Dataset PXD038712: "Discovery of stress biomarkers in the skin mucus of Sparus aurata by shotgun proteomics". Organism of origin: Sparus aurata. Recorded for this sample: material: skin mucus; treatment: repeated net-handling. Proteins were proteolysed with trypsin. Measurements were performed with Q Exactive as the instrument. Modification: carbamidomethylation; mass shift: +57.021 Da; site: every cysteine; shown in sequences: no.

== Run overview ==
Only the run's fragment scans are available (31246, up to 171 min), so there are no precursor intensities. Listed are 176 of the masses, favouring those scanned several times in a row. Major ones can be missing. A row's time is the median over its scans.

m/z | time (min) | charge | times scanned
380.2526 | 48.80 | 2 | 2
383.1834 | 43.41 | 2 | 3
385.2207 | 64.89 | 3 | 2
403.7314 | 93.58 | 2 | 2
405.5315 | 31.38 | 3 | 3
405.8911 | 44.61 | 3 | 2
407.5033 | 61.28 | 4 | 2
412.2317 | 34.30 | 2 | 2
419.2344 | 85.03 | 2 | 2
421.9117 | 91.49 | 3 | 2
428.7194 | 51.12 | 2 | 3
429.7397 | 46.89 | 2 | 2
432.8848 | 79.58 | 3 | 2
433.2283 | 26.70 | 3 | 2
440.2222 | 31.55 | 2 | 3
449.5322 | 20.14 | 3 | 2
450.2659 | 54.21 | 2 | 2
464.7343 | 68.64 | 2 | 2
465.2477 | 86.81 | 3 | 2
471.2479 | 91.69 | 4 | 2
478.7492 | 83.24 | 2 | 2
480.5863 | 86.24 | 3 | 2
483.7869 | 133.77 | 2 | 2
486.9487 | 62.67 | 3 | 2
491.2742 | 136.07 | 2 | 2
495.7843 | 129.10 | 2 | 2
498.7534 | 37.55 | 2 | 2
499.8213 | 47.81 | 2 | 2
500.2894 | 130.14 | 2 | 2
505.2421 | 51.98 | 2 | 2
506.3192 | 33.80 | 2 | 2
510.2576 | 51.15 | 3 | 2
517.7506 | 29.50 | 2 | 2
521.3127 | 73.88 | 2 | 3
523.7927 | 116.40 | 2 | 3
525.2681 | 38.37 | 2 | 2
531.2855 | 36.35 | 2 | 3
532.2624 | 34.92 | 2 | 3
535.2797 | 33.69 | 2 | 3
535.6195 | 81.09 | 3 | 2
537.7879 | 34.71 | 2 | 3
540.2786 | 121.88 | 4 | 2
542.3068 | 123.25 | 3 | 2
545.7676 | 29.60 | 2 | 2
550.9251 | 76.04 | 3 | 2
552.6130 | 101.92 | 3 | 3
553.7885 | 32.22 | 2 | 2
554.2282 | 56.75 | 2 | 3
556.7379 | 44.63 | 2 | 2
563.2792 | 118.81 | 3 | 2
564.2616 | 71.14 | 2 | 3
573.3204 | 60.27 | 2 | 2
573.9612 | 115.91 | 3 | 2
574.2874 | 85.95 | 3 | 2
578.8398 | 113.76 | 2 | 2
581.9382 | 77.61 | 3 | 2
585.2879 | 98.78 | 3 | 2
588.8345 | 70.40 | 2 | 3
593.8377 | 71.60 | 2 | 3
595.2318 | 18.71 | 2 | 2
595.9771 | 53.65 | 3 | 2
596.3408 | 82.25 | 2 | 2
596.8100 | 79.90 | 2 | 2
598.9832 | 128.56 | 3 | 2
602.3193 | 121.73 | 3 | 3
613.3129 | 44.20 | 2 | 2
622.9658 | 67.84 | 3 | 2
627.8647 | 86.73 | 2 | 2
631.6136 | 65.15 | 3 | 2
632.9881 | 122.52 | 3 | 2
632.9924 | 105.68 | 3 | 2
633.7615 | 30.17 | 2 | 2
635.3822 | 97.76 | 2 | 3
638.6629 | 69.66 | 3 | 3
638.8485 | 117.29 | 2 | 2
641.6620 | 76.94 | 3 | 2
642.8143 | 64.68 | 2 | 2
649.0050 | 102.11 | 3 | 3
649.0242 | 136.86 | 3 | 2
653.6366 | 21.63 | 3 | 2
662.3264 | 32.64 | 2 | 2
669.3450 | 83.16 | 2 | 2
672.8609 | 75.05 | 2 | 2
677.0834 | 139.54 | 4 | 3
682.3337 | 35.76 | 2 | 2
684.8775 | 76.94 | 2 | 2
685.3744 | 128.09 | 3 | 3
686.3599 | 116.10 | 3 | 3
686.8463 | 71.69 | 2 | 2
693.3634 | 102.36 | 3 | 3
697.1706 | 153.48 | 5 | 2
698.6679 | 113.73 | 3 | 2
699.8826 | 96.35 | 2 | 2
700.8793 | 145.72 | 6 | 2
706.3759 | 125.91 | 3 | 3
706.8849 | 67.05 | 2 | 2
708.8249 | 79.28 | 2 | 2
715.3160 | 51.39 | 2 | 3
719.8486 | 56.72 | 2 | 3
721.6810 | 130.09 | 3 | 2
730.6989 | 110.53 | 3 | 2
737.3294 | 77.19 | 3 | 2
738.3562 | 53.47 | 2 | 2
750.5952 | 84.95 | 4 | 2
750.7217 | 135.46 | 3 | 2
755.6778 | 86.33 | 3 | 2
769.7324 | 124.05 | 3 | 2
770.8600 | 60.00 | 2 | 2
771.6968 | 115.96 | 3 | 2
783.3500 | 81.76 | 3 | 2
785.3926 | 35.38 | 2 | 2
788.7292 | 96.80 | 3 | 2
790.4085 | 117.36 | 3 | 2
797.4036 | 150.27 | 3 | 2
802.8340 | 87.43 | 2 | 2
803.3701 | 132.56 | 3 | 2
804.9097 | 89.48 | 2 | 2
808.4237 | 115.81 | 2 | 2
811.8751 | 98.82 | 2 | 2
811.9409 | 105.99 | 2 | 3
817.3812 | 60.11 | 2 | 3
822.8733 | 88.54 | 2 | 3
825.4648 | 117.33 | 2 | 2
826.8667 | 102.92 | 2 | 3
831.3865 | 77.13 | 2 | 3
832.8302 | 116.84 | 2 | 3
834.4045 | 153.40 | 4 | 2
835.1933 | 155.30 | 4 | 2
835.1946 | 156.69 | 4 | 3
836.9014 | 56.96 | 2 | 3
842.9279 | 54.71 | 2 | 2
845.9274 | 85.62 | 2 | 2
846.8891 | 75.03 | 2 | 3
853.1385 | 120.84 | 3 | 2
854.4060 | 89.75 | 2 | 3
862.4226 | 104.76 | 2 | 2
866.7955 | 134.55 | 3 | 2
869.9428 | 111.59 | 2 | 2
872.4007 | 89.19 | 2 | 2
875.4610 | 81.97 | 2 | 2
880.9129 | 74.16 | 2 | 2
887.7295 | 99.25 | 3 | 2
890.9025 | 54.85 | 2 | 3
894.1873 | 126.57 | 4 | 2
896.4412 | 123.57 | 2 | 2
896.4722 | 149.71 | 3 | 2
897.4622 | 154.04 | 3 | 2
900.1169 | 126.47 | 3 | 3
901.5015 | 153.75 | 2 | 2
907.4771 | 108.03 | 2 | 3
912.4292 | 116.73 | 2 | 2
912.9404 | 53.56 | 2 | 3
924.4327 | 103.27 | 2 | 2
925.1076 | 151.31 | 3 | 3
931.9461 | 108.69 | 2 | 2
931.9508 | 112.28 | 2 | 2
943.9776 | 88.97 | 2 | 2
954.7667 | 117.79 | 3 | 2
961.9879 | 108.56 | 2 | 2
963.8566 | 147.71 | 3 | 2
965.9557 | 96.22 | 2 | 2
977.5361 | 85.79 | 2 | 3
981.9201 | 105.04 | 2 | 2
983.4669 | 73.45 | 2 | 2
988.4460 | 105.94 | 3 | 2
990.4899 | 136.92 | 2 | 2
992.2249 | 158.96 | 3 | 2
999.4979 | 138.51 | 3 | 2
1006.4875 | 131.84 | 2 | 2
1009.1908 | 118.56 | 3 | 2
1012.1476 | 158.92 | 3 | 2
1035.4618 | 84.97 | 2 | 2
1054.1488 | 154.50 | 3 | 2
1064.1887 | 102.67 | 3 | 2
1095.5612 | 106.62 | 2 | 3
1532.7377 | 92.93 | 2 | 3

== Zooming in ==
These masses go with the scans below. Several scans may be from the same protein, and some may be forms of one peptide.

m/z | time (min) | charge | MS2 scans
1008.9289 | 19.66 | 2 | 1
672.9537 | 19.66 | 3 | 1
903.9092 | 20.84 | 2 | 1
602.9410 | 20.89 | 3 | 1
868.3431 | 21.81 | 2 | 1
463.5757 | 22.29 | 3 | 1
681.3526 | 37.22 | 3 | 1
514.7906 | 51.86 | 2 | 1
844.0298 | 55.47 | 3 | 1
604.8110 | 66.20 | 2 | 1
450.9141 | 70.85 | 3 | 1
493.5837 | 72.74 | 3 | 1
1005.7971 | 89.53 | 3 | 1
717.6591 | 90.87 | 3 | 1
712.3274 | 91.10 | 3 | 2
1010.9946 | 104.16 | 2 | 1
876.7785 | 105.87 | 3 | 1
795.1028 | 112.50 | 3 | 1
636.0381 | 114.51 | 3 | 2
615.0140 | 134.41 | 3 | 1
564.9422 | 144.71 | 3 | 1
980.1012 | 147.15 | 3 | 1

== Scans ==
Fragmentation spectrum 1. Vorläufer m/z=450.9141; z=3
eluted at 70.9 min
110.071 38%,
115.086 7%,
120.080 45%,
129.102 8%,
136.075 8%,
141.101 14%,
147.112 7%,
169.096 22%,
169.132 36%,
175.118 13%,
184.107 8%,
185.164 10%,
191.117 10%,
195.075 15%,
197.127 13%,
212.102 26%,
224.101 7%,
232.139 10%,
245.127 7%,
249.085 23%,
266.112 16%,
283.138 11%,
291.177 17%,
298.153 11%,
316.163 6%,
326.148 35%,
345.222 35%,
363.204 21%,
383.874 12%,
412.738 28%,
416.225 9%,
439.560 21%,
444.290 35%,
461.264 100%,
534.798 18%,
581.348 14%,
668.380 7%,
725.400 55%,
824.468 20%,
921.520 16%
Interpreted peaks:
- y1 +R, 175.118
- y2 +G, 232.139
- y3 +I, 345.222
- y4 +V, 444.290
- y5 +H, 581.348
- y5²⁺, 291.177
- y6 +S, 668.380
- y7 +G, 725.400
- y7²⁺, 363.204
- y8 +V, 824.468
- y8²⁺, 412.738
- y9 +P, 921.520
- y9²⁺, 461.264
- y10²⁺ +F, 534.798
- b2 +NP, 212.102
- b3 +A, 283.138
- b2-NH3, 195.075
- b3-NH3, 266.112
- a2, 184.107
- internal PA-CO, 141.101
- internal PA, 169.096
- internal PV-CO, 169.132
- internal PV, 197.127
- internal FP, 245.127
- internal PAF, 316.163
- imm. H, 110.071
- imm. F, 120.080
Assignment: NPAFPVGSHVIGR [99%]

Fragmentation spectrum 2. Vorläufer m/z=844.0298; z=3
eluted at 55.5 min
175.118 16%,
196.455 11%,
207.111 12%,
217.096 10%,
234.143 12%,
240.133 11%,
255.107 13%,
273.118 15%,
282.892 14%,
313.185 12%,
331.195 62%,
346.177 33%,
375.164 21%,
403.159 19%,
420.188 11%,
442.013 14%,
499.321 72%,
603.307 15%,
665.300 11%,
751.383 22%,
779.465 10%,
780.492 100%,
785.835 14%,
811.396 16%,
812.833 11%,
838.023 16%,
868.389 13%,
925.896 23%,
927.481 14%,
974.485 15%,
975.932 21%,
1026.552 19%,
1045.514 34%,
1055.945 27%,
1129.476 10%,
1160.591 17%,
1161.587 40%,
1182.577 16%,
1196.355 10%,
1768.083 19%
Interpreted peaks:
- y2 +SK, 234.143
- y3 +P, 331.195
- y6 +SGQ, 603.307
- y10, 974.485
- y11 +A, 1045.514
- y12 +H, 1182.577
- y16²⁺, 868.389
- y17²⁺ +D, 925.896
- b3 +QGS, 273.118
- b4 +F, 420.188
- y3-H2O, 313.185
- b3-H2O, 255.107
- b4-NH3, 403.159
- p-NH3³⁺, 838.023
Assignment: QGSFCVDCETYHATGNVSGQPSK isolated at M+1 [90%]

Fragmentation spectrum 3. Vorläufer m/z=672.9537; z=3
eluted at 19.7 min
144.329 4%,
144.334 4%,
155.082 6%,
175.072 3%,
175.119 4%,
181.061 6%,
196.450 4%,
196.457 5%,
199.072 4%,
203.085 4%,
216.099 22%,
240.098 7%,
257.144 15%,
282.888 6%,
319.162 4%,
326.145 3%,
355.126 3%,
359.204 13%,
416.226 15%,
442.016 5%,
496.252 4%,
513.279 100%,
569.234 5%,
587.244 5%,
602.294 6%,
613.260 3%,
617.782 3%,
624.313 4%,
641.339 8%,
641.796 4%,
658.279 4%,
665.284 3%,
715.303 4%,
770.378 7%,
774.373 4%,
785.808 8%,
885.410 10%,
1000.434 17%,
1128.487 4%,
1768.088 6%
Interpreted peaks:
- y1 +R, 175.119
- y3 +PS, 359.204
- y4 +G, 416.226
- y5 +P, 513.279
- y5²⁺, 257.144
- y6 +Q, 641.339
- y7 +E, 770.378
- y8 +D, 885.410
- y9 +D, 1000.434
- y10 +Q, 1128.487
- b2 +SQ, 216.099
- b6, 587.244
- b7 +A, 658.279
- b8 +G, 715.303
- y5-NH3, 496.252
- y6-NH3, 624.313
- b2-NH3, 199.072
- b3-H2O, 326.145
- b6-H2O, 569.234
- internal PG, 155.082
- internal SS, 175.072
Assignment: SQQGDAAGSSQDDEQPGPSR [99%]

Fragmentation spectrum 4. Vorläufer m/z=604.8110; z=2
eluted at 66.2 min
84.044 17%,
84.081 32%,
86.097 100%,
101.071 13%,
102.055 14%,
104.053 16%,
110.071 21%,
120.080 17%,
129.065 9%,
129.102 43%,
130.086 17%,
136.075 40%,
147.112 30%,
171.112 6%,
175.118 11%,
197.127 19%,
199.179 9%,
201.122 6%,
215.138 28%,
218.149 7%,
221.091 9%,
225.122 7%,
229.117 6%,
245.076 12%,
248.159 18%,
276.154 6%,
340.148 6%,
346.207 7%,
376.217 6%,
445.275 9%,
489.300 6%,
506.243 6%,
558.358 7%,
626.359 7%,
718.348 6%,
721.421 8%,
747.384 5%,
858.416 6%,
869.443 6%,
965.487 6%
Interpreted peaks:
- y1 +K, 147.112
- y2 +E, 276.154
- y4 +TE, 506.243
- y6 +QL, 747.384
- b2 +YG, 221.091
- y1-H2O, 129.102
- y1-NH3, 130.086
- y7-NH3, 858.416
- imm. E-H2O, 84.044
- imm. K-NH3, 84.081
- imm. L/I, 86.097
- imm. Q, 101.071
- imm. E, 102.055
- imm. Y, 136.075
Assignment: YGLQQLTEEK [99%]

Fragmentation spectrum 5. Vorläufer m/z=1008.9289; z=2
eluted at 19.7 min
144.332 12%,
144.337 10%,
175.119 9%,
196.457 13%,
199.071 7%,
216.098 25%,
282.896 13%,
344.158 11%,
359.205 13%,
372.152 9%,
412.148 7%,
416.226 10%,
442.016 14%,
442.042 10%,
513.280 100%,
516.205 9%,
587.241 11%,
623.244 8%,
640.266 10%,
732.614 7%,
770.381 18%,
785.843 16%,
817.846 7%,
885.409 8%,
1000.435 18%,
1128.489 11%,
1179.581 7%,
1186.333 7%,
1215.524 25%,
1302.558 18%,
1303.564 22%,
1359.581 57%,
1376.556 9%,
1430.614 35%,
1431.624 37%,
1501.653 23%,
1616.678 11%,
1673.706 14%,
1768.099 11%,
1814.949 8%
Same neutral mass as scan 3, at another charge and at about the same time. The peaks in common include that scan's y1, y3, y4, y5, y7, y8, y9 and y10.
Interpreted peaks:
- y1 +R, 175.119
- y3 +PS, 359.205
- y4 +G, 416.226
- y5 +P, 513.280
- y7 +EQ, 770.381
- y8 +D, 885.409
- y9 +D, 1000.435
- y10 +Q, 1128.489
- y11 +S, 1215.524
- y12 +S, 1302.558
- y13 +G, 1359.581
- y14 +A, 1430.614
- y15 +A, 1501.653
- y16 +D, 1616.678
- y17 +G, 1673.706
- b2 +SQ, 216.098
- b3 +Q, 344.158
- b5 +GD, 516.205
- b6 +A, 587.241
- b2-NH3, 199.071
- b7-H2O, 640.266
- internal QGDA, 372.152
- y12 13C, 1303.564
- y14 13C, 1431.624
Assignment: SQQGDAAGSSQDDEQPGPSR [99%]

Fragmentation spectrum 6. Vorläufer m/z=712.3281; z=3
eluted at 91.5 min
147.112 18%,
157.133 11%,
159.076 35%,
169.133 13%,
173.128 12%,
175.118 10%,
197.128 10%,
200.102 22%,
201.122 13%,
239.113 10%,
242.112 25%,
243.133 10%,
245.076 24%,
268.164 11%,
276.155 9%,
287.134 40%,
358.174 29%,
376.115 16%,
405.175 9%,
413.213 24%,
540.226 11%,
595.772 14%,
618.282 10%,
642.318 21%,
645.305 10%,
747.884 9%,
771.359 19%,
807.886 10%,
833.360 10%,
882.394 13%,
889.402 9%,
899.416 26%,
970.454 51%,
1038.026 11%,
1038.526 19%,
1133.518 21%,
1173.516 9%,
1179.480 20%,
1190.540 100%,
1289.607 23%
Interpreted peaks:
- y1 +K, 147.112
- y2 +E, 276.155
- y3 +H, 413.213
- y5 +TQ, 642.318
- y6 +E, 771.359
- y7 +Q, 899.416
- y8 +A, 970.454
- y9 +Y, 1133.518
- y10 +G, 1190.540
- y10²⁺, 595.772
- y11 +V, 1289.607
- y11²⁺, 645.305
- y15²⁺, 889.402
- b2 +SA, 159.076
- b3 +Q, 287.134
- b4 +A, 358.174
- y7-NH3, 882.394
- y10-NH3, 1173.516
- internal AQ, 200.102
- internal IE, 243.133
- internal ED, 245.076
- internal EDM, 376.115
Assignment: SAQAIEDMVGYAQETQHEK [99%]

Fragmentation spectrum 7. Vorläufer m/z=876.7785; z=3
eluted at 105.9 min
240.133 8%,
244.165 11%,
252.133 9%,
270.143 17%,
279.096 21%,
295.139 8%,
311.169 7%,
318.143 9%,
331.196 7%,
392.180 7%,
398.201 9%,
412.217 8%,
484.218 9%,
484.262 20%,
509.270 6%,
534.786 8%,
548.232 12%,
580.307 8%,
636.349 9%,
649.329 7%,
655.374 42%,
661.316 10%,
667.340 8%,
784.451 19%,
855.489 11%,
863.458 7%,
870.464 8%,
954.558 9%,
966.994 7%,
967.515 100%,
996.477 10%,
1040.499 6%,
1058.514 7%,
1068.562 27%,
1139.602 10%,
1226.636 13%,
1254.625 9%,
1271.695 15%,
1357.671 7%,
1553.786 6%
Interpreted peaks:
- y2 +PK, 244.165
- y3 +S, 331.196
- y6 +PLN, 655.374
- y8 +SQ, 870.464
- y9 +P, 967.515
- y9²⁺, 484.262
- y10 +T, 1068.562
- y10²⁺, 534.786
- y11 +A, 1139.602
- y12 +S, 1226.636
- b2 +YD, 279.096
- b3 +I, 392.180
- b6 +PAT, 661.316
- b11, 1058.514
- b13 +PV, 1254.625
- b11-H2O, 1040.499
- internal PAA, 240.133
- internal PAT-H2O, 252.133
- internal PAT, 270.143
- internal PAAA, 311.169
- internal PAAAS, 398.201
- internal PLNS, 412.217
- internal PLNSP, 509.270
Assignment: YDIPATPAAASPVM[Oxidation]SATPSQPLNSPK isolated at M+1 [65%] / YDIPATPAAASP[Oxidation]VMSATPSQPLNSPK isolated at M+1 [30%]
The fragments leave the site open.

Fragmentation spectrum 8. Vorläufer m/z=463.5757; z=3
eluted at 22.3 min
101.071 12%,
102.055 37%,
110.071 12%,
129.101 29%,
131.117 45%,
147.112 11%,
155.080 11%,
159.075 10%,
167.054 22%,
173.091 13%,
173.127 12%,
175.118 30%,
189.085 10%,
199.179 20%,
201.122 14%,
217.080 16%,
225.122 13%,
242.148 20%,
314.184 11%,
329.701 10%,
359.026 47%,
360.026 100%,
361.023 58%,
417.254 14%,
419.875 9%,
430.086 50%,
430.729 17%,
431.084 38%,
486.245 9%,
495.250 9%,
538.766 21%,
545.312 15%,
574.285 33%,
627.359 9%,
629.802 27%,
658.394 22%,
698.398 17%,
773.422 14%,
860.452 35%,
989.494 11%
Interpreted peaks:
- y1 +R, 175.118
- y3 +NK, 417.254
- y4 +Q, 545.312
- y5 +L, 658.394
- y5²⁺, 329.701
- y6 +D, 773.422
- y7 +S, 860.452
- y7²⁺, 430.729
- y8 +E, 989.494
- y8²⁺, 495.250
- y9²⁺ +S, 538.766
- y10²⁺ +A, 574.285
- b2 +LQ, 242.148
- y8-H2O²⁺, 486.245
- y11-NH3²⁺, 629.802
- b2-NH3, 225.122
- imm. Q, 101.071
- imm. E, 102.055
Assignment: LQASESDLQNKR [99%]

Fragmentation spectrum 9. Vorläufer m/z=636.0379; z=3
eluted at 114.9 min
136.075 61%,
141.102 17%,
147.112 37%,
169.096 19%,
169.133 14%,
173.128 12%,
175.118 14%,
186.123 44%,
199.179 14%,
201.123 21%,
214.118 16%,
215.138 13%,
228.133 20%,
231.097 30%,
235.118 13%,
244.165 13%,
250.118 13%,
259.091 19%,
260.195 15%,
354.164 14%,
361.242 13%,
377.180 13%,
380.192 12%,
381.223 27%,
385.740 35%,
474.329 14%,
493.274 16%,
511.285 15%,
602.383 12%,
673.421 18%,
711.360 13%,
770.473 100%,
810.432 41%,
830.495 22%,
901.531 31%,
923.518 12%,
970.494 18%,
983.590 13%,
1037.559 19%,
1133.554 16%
Interpreted peaks:
- y1 +K, 147.112
- y2 +L, 260.195
- y4 +TI, 474.329
- y6 +GA, 602.383
- y7 +A, 673.421
- y8 +P, 770.473
- y8²⁺, 385.740
- y10 +NV, 983.590
- b8, 711.360
- b9 +V, 810.432
- b10 +L, 923.518
- b11 +N, 1037.559
- internal PAGATI, 511.285
Assignment: IPPSSAGTVLNVPAGATILK [99%]

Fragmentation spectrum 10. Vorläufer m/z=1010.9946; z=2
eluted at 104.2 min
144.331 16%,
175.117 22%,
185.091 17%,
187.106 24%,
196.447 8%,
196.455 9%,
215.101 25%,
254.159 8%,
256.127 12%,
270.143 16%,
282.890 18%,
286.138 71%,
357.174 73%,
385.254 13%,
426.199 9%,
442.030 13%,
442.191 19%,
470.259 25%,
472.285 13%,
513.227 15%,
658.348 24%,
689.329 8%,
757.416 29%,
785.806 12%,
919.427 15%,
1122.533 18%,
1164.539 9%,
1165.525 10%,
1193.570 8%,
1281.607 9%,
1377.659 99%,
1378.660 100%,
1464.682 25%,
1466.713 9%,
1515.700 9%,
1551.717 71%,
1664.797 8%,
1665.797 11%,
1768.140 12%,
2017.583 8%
Interpreted peaks:
- y1 +R, 175.117
- y3 +PL, 385.254
- y4 +S, 472.285
- y6 +GE, 658.348
- y7 +V, 757.416
- y10 +SYD, 1122.533
- y11 +A, 1193.570
- y13 +PS, 1377.659
- y13²⁺, 689.329
- y14 +S, 1464.682
- y15 +S, 1551.717
- y16 +L, 1664.797
- b2 +DV, 215.101
- b3 +A, 286.138
- b4 +A, 357.174
- b5 +L, 470.259
- a2, 187.106
- internal SP, 185.091
- internal PSA, 256.127
- y13 13C, 1378.660
- y16 13C, 1665.797
Assignment: DVAALSSPSASYDVGESPLR [99%]

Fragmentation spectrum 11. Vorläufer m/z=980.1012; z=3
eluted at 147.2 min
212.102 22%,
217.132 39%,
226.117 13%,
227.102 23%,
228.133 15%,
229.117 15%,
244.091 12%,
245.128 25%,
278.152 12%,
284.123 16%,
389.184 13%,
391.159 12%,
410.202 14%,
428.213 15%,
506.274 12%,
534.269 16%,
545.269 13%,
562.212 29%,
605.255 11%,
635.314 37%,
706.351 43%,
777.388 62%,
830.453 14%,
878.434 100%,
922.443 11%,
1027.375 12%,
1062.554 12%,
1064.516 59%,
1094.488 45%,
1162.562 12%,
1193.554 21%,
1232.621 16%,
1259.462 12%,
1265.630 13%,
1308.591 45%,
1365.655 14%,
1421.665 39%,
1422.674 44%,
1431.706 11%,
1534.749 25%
Interpreted peaks:
- y2 +MK, 278.152
- y4 +QQ, 534.269
- y5 +T, 635.314
- y6 +A, 706.351
- y7 +A, 777.388
- y8 +T, 878.434
- y9 +W, 1064.516
- y12 +GPF, 1365.655
- y13 +G, 1422.674
- b6, 605.255
- b9 +DCF, 1027.375
- y3-NH3, 389.184
- a3, 228.133
- internal GGP, 212.102
- internal PF-CO, 217.132
- internal PE, 227.102
- internal EN, 244.091
- internal PF, 245.128
- internal PEG, 284.123
- internal FEN, 391.159
- internal PEGYD, 562.212
Assignment: ASPEGYDCFFENVGGPFWTAATQQMK [90%]

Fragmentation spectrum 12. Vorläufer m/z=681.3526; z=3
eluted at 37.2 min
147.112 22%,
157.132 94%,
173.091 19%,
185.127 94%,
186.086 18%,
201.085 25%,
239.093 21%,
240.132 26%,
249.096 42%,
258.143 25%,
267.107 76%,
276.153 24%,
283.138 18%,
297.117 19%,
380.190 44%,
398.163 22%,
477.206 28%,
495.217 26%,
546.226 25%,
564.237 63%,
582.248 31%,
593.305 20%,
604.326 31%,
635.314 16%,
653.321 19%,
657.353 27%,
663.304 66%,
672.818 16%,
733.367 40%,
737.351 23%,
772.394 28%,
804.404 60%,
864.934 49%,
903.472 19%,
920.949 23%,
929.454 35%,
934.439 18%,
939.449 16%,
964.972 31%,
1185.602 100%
Interpreted peaks:
- y1 +K, 147.112
- y2 +E, 276.153
- y6, 604.326
- y7 +E, 733.367
- y8 +A, 804.404
- y9 +V, 903.472
- y12 +PGQ, 1185.602
- y12²⁺, 593.305
- y13²⁺ +K, 657.353
- y15²⁺ +TE, 772.394
- y17²⁺ +GQ, 864.934
- y18²⁺ +E, 929.454
- y19²⁺ +A, 964.972
- b2 +LA, 185.127
- y2-H2O, 258.143
- y18-NH3²⁺, 920.949
- a2, 157.132
- internal AE-CO, 173.091
- internal GQ, 186.086
- internal AE, 201.085
- internal PGQ, 283.138
Assignment: LAEGQTEKPGQVAEGSAIEK [99%]

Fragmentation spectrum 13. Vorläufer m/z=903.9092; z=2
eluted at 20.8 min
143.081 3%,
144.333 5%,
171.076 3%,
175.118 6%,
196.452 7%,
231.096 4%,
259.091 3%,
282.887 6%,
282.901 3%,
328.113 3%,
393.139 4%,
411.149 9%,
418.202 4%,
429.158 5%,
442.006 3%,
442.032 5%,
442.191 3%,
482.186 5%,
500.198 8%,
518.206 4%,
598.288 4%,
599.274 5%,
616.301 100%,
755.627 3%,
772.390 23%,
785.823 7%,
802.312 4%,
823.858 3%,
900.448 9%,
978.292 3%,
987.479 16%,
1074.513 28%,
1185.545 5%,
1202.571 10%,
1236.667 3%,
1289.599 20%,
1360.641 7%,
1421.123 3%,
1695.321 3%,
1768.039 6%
Interpreted peaks:
- y1 +R, 175.118
- y3 +NE, 418.202
- y5 +PT, 616.301
- y7 +GV, 772.390
- y8 +Q, 900.448
- y9 +S, 987.479
- y10 +S, 1074.513
- y11 +Q, 1202.571
- y12 +S, 1289.599
- y13 +A, 1360.641
- b2 +EE, 259.091
- b5 +STA, 518.206
- y5-H2O, 598.288
- y5-NH3, 599.274
- y11-NH3, 1185.545
- b3-H2O, 328.113
- b4-H2O, 429.158
- b5-H2O, 500.198
- b8-H2O, 802.312
- a2, 231.096
- internal PTNE, 442.191
Assignment: EESTASQSSQGVPTNER [99%]

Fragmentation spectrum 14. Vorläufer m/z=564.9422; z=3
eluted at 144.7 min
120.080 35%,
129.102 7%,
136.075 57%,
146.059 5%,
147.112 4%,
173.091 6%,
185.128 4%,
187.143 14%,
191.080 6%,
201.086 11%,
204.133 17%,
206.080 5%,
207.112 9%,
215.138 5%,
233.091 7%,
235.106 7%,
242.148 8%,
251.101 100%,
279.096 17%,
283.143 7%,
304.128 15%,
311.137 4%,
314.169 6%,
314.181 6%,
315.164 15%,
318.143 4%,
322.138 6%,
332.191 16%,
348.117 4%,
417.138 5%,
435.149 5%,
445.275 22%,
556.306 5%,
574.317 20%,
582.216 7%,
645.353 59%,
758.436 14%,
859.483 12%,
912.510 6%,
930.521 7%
Interpreted peaks:
- y1 +K, 147.112
- y2 +G, 204.133
- y3 +Q, 332.191
- y4 +L, 445.275
- y5 +E, 574.317
- y6 +A, 645.353
- y7 +I, 758.436
- y8 +T, 859.483
- y9 +A, 930.521
- b2 +DY, 279.096
- y1-H2O, 129.102
- y3-H2O, 314.181
- y3-NH3, 315.164
- y5-H2O, 556.306
- y9-H2O, 912.510
- b3-H2O, 348.117
- b4-H2O, 435.149
- b5-H2O, 582.216
- a2, 251.101
- internal AT, 173.091
- internal IA, 185.128
- internal TI-CO, 187.143
- internal AE, 201.086
- internal SF-CO, 207.112
- internal TI, 215.138
- internal SF, 235.106
- internal LQ, 242.148
- internal FY-CO, 283.143
- internal SSF-H2O, 304.128
- internal FY, 311.137
- internal IAE, 314.169
- internal SSF, 322.138
- imm. F, 120.080
- imm. Y, 136.075
Assignment: DYSSFYATIAELQGK [75%]

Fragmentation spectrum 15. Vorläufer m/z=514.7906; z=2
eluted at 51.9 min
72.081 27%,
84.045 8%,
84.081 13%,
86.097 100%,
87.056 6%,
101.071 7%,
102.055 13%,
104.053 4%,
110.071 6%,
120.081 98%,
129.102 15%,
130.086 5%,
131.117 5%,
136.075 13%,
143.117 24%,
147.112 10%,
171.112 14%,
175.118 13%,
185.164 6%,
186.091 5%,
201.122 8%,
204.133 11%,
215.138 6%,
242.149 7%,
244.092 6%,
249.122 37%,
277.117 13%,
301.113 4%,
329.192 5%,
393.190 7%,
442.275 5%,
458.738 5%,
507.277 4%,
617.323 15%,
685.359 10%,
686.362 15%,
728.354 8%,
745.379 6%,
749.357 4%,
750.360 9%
Interpreted peaks:
- y1 +K, 147.112
- y2 +G, 204.133
- y6, 617.323
- y7 +Q, 745.379
- b2 +GL, 171.112
- y1-H2O, 129.102
- y1-NH3, 130.086
- y7-NH3, 728.354
- a2, 143.117
- internal GEN, 301.113
- imm. E-H2O, 84.045
- imm. K-NH3, 84.081
- imm. L/I, 86.097
- imm. N, 87.056
- imm. Q, 101.071
- imm. E, 102.055
Assignment: GLLQGENIGK [90%]

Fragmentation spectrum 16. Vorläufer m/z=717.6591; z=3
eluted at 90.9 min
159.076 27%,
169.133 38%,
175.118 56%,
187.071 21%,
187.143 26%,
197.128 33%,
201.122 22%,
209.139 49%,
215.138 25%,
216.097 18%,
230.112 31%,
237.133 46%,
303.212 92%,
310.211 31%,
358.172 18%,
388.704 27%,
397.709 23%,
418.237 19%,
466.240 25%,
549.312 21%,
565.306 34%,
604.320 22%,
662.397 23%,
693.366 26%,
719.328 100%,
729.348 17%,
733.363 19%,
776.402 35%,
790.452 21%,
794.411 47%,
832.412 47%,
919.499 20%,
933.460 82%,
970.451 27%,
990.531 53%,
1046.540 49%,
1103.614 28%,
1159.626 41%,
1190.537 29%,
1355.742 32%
Relative to scan 6, the neutral mass is about 15.99 Da heavier. The peaks in common include scan 6's b2, b4, y8 and y10.
Interpreted peaks:
- y8, 970.451
- y10 +GY, 1190.537
- b2 +SA, 159.076
- b4 +QA, 358.172
Assignment: SAQAIEDM[Oxidation]VGYAQETQHEK [60%]
Looks chimeric with: HVTQVQTPVLLTLGEDDKR, charge 3, m/z 717.06; its peaks: y1 175.118, b2 237.133, y2 303.212, b4 466.240, b5 565.306, b6 693.366, y6 719.328, b7 794.411, y7 832.412, y8 933.460, b9 990.531, y9 1046.540, b10 1103.614, y10 1159.626

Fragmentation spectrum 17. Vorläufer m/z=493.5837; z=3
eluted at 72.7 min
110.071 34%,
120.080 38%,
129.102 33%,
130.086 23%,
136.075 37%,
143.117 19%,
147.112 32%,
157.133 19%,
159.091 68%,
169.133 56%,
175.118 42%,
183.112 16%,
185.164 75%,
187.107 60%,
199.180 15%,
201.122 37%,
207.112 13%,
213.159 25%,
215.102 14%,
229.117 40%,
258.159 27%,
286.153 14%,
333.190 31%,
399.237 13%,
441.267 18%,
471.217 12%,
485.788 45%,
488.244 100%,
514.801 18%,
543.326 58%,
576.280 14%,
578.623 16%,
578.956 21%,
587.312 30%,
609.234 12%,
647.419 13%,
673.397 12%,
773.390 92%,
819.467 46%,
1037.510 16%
Interpreted peaks:
- y1 +K, 147.112
- y2 +W, 333.190
- y4 +PL, 543.326
- y9, 1037.510
- y10²⁺ +N, 576.280
- b2 +ID, 229.117
- y1-H2O, 129.102
- y1-NH3, 130.086
- a2, 201.122
- imm. H, 110.071
- imm. W, 159.091
Assignment: IDVNGDNAHPLWK [99%]
Looks chimeric with: LVWVPSER, charge 2, m/z 493.28; its peaks: y1 175.118, b2 213.159, b3 399.237, y4 488.244, y5 587.312, y6 773.390

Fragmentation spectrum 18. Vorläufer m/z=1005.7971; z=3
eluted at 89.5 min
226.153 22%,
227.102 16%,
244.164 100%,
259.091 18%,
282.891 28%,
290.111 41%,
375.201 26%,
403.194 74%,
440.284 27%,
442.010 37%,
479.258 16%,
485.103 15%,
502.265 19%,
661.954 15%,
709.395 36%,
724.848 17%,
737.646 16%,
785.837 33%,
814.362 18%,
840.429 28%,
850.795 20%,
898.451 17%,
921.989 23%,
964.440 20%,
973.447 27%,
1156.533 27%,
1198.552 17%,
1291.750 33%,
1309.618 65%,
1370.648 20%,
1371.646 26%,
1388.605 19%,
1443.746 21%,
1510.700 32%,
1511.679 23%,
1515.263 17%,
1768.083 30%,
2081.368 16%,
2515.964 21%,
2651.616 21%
Interpreted peaks: -
Assignment: not identified

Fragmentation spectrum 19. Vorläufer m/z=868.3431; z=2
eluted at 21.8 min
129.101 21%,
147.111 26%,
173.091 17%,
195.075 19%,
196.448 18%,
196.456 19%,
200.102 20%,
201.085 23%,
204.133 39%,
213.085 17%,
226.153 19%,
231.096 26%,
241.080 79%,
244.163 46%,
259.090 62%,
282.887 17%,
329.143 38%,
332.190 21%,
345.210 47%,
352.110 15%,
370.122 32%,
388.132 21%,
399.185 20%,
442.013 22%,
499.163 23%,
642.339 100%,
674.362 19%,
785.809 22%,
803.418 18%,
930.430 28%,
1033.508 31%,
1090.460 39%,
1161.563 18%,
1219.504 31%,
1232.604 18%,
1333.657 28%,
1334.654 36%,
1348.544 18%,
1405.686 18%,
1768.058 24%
Interpreted peaks:
- y1 +K, 147.111
- y2 +P, 244.163
- y3 +T, 345.210
- y6 +PAE, 642.339
- y8 +CQ, 930.430
- y9 +C, 1090.460
- y10 +E, 1219.504
- y11 +E, 1348.544
- b2 +EE, 259.090
- b3 +E, 388.132
- y1-H2O, 129.101
- y2-H2O, 226.153
- b2-H2O, 241.080
- b3-H2O, 370.122
- b4-H2O, 499.163
- a2, 231.096
- internal AE-CO, 173.091
- internal AE, 201.085
- internal PAET, 399.185
Assignment: EEEEECCQPAETPK [99%]

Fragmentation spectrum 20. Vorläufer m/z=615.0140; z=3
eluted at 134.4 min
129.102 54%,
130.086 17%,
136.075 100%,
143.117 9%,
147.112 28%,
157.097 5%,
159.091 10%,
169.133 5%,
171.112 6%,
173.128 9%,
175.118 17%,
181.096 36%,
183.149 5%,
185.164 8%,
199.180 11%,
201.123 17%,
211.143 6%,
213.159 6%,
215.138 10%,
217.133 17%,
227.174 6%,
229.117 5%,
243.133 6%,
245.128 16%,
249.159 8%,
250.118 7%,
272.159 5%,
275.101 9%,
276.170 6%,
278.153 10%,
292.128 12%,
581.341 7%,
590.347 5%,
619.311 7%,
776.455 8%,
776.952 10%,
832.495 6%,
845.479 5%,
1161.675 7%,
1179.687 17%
Interpreted peaks:
- y1 +K, 147.112
- y2 +M, 278.153
- y8, 832.495
- y11 +PLH, 1179.687
- y11²⁺, 590.347
- y14²⁺ +PFK, 776.455
- b2 +YQ, 292.128
- y1-H2O, 129.102
- y1-NH3, 130.086
- y11-H2O, 1161.675
- y11-H2O²⁺, 581.341
- b2-NH3, 275.101
- internal GI-CO, 143.117
- internal GI, 171.112
- internal PL-CO, 183.149
- internal II-CO, 199.180
- internal PL, 211.143
- internal PF-CO, 217.133
- internal II, 227.174
- internal PF, 245.128
- internal FK, 276.170
- imm. Y, 136.075
- y14²⁺ 13C, 776.952
Assignment: YQPFKPLHTGGIIIMK [90%]

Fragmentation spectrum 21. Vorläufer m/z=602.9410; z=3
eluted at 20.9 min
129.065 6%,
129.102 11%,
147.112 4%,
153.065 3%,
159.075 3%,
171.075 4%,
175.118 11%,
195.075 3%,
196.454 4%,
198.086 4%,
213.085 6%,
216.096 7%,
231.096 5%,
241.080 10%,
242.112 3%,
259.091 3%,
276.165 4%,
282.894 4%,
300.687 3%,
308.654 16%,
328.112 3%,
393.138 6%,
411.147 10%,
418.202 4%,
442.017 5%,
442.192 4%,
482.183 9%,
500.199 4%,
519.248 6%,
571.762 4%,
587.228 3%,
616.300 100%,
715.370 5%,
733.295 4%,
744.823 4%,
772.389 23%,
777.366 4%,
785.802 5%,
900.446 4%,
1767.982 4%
The same neutral mass as scan 13, at another charge and at about the same time. Recurring here: that scan's b2, y1, y3, y5, y7 and y8.
Interpreted peaks:
- y1 +R, 175.118
- y3 +NE, 418.202
- y4 +T, 519.248
- y5 +P, 616.300
- y5²⁺, 308.654
- y6 +V, 715.370
- y7 +G, 772.389
- y8 +Q, 900.446
- b2 +EE, 259.091
- b7, 733.295
- b2-H2O, 241.080
- b3-H2O, 328.112
- b5-H2O, 500.199
- b6-H2O, 587.228
- a2, 231.096
- internal AS, 159.075
- internal SQ-H2O, 198.086
- internal SQ, 216.096
- internal PTNE, 442.192
Assignment: EESTASQSSQGVPTNER [99%]

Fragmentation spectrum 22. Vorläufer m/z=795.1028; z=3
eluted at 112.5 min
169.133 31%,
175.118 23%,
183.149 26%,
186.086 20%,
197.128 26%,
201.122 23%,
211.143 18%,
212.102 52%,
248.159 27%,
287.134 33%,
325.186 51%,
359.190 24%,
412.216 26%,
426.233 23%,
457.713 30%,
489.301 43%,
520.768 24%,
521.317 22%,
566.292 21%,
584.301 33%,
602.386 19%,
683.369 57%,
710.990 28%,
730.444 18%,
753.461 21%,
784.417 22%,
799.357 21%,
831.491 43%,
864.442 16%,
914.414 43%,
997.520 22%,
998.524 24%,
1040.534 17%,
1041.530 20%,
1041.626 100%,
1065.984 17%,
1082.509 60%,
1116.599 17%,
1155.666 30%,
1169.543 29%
Interpreted peaks:
- y2 +TK, 248.159
- y4 +IQ, 489.301
- y5 +I, 602.386
- y6 +Q, 730.444
- y7 +T, 831.491
- y9 +PL, 1041.626
- y9²⁺, 521.317
- y10 +N, 1155.666
- b2 +PV, 197.128
- b3 +Q, 325.186
- b4 +T, 426.233
- b6 +SA, 584.301
- b7 +V, 683.369
- b8 +T, 784.417
- b11 +GQA, 1040.534
- y3-NH3, 359.190
- b6-H2O, 566.292
- a2, 169.133
- internal PL-CO, 183.149
- internal GQ, 186.086
- internal VT, 201.122
- internal PL, 211.143
- internal NP, 212.102
- internal TGQ, 287.134
- b11 13C, 1041.530
Assignment: PVQTSAVTGQASTNPLTQIIQTK [99%]

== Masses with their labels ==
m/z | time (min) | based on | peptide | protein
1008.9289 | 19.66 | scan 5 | SQQGDAAGSSQDDEQPGPSR | CTDP1
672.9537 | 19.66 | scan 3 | SQQGDAAGSSQDDEQPGPSR | CTDP1
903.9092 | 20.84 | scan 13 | EESTASQSSQGVPTNER | CTDP1
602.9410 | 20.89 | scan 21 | EESTASQSSQGVPTNER | CTDP1
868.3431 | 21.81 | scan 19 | EEEEECCQPAETPK | Uncharacterized protein (A0A671X5H1)
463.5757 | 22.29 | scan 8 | LQASESDLQNKR | TBC1D1
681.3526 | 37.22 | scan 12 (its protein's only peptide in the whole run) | LAEGQTEKPGQVAEGSAIEK | thrap3b (rests on one peptide)
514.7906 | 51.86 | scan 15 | GLLQGENIGK | PTGR1
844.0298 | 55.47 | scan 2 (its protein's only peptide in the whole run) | QGSFCVDCETYHATGNVSGQPSK isolated at M+1 | MED20 (rests on one peptide)
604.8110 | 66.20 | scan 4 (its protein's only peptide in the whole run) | YGLQQLTEEK | ZNG1F (rests on one peptide)
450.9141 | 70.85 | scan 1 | NPAFPVGSHVIGR | PTGR1
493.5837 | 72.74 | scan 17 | IDVNGDNAHPLWK | Glutathione peroxidase (K9US36)
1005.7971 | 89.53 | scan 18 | no label | -
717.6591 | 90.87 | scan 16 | SAQAIEDM[Oxidation]VGYAQETQHEK (uncertain) | PSMD1, if the peptide is right
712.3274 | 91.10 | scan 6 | SAQAIEDMVGYAQETQHEK | PSMD1
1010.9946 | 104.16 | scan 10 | DVAALSSPSASYDVGESPLR | TBC1D1
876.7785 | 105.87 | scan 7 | YDIPATPAAASPVM[Oxidation]SATPSQPLNSPK isolated at M+1 (site uncertain) | hcfc1a
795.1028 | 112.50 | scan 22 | PVQTSAVTGQASTNPLTQIIQTK | hcfc1a
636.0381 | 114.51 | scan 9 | IPPSSAGTVLNVPAGATILK | hcfc1a
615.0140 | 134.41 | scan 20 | YQPFKPLHTGGIIIMK | PSMD1
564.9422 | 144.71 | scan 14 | DYSSFYATIAELQGK (uncertain) | -
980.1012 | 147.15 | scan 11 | ASPEGYDCFFENVGGPFWTAATQQMK | PTGR1

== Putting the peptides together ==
- Scans 1, 11 and 15: 3 peptides of Prostaglandin reductase 1 (PTGR1, A0A671UGX6). These scans cover residues 92-104, 222-247 and 330-339 of its 344 residues.
- Scans 3, 5, 13 and 21: 2 peptides of RNA polymerase II subunit A C-terminal domain phosphatase (CTDP1, A0A671TIJ7). These scans cover residues 375-391 and 816-835 of its 1005 residues.
- Scans 6 and 20: 2 peptides of 26S proteasome non-ATPase regulatory subunit 1 (PSMD1, A0A671Z486). These scans cover residues 526-544 and 908-923 of its 961 residues. Scan 16 may belong here too.
- Scans 7, 9 and 22: 3 peptides of Host cell factor 1 (hcfc1a, A0A671W5X0). These scans cover residues 401-426, 517-536 and 643-665 of its 1711 residues.
- Scans 8 and 10: 2 peptides of TBC1 domain family member 1 (TBC1D1, A0A671TLG7). These scans cover residues 837-856 and 946-957 of its 1393 residues.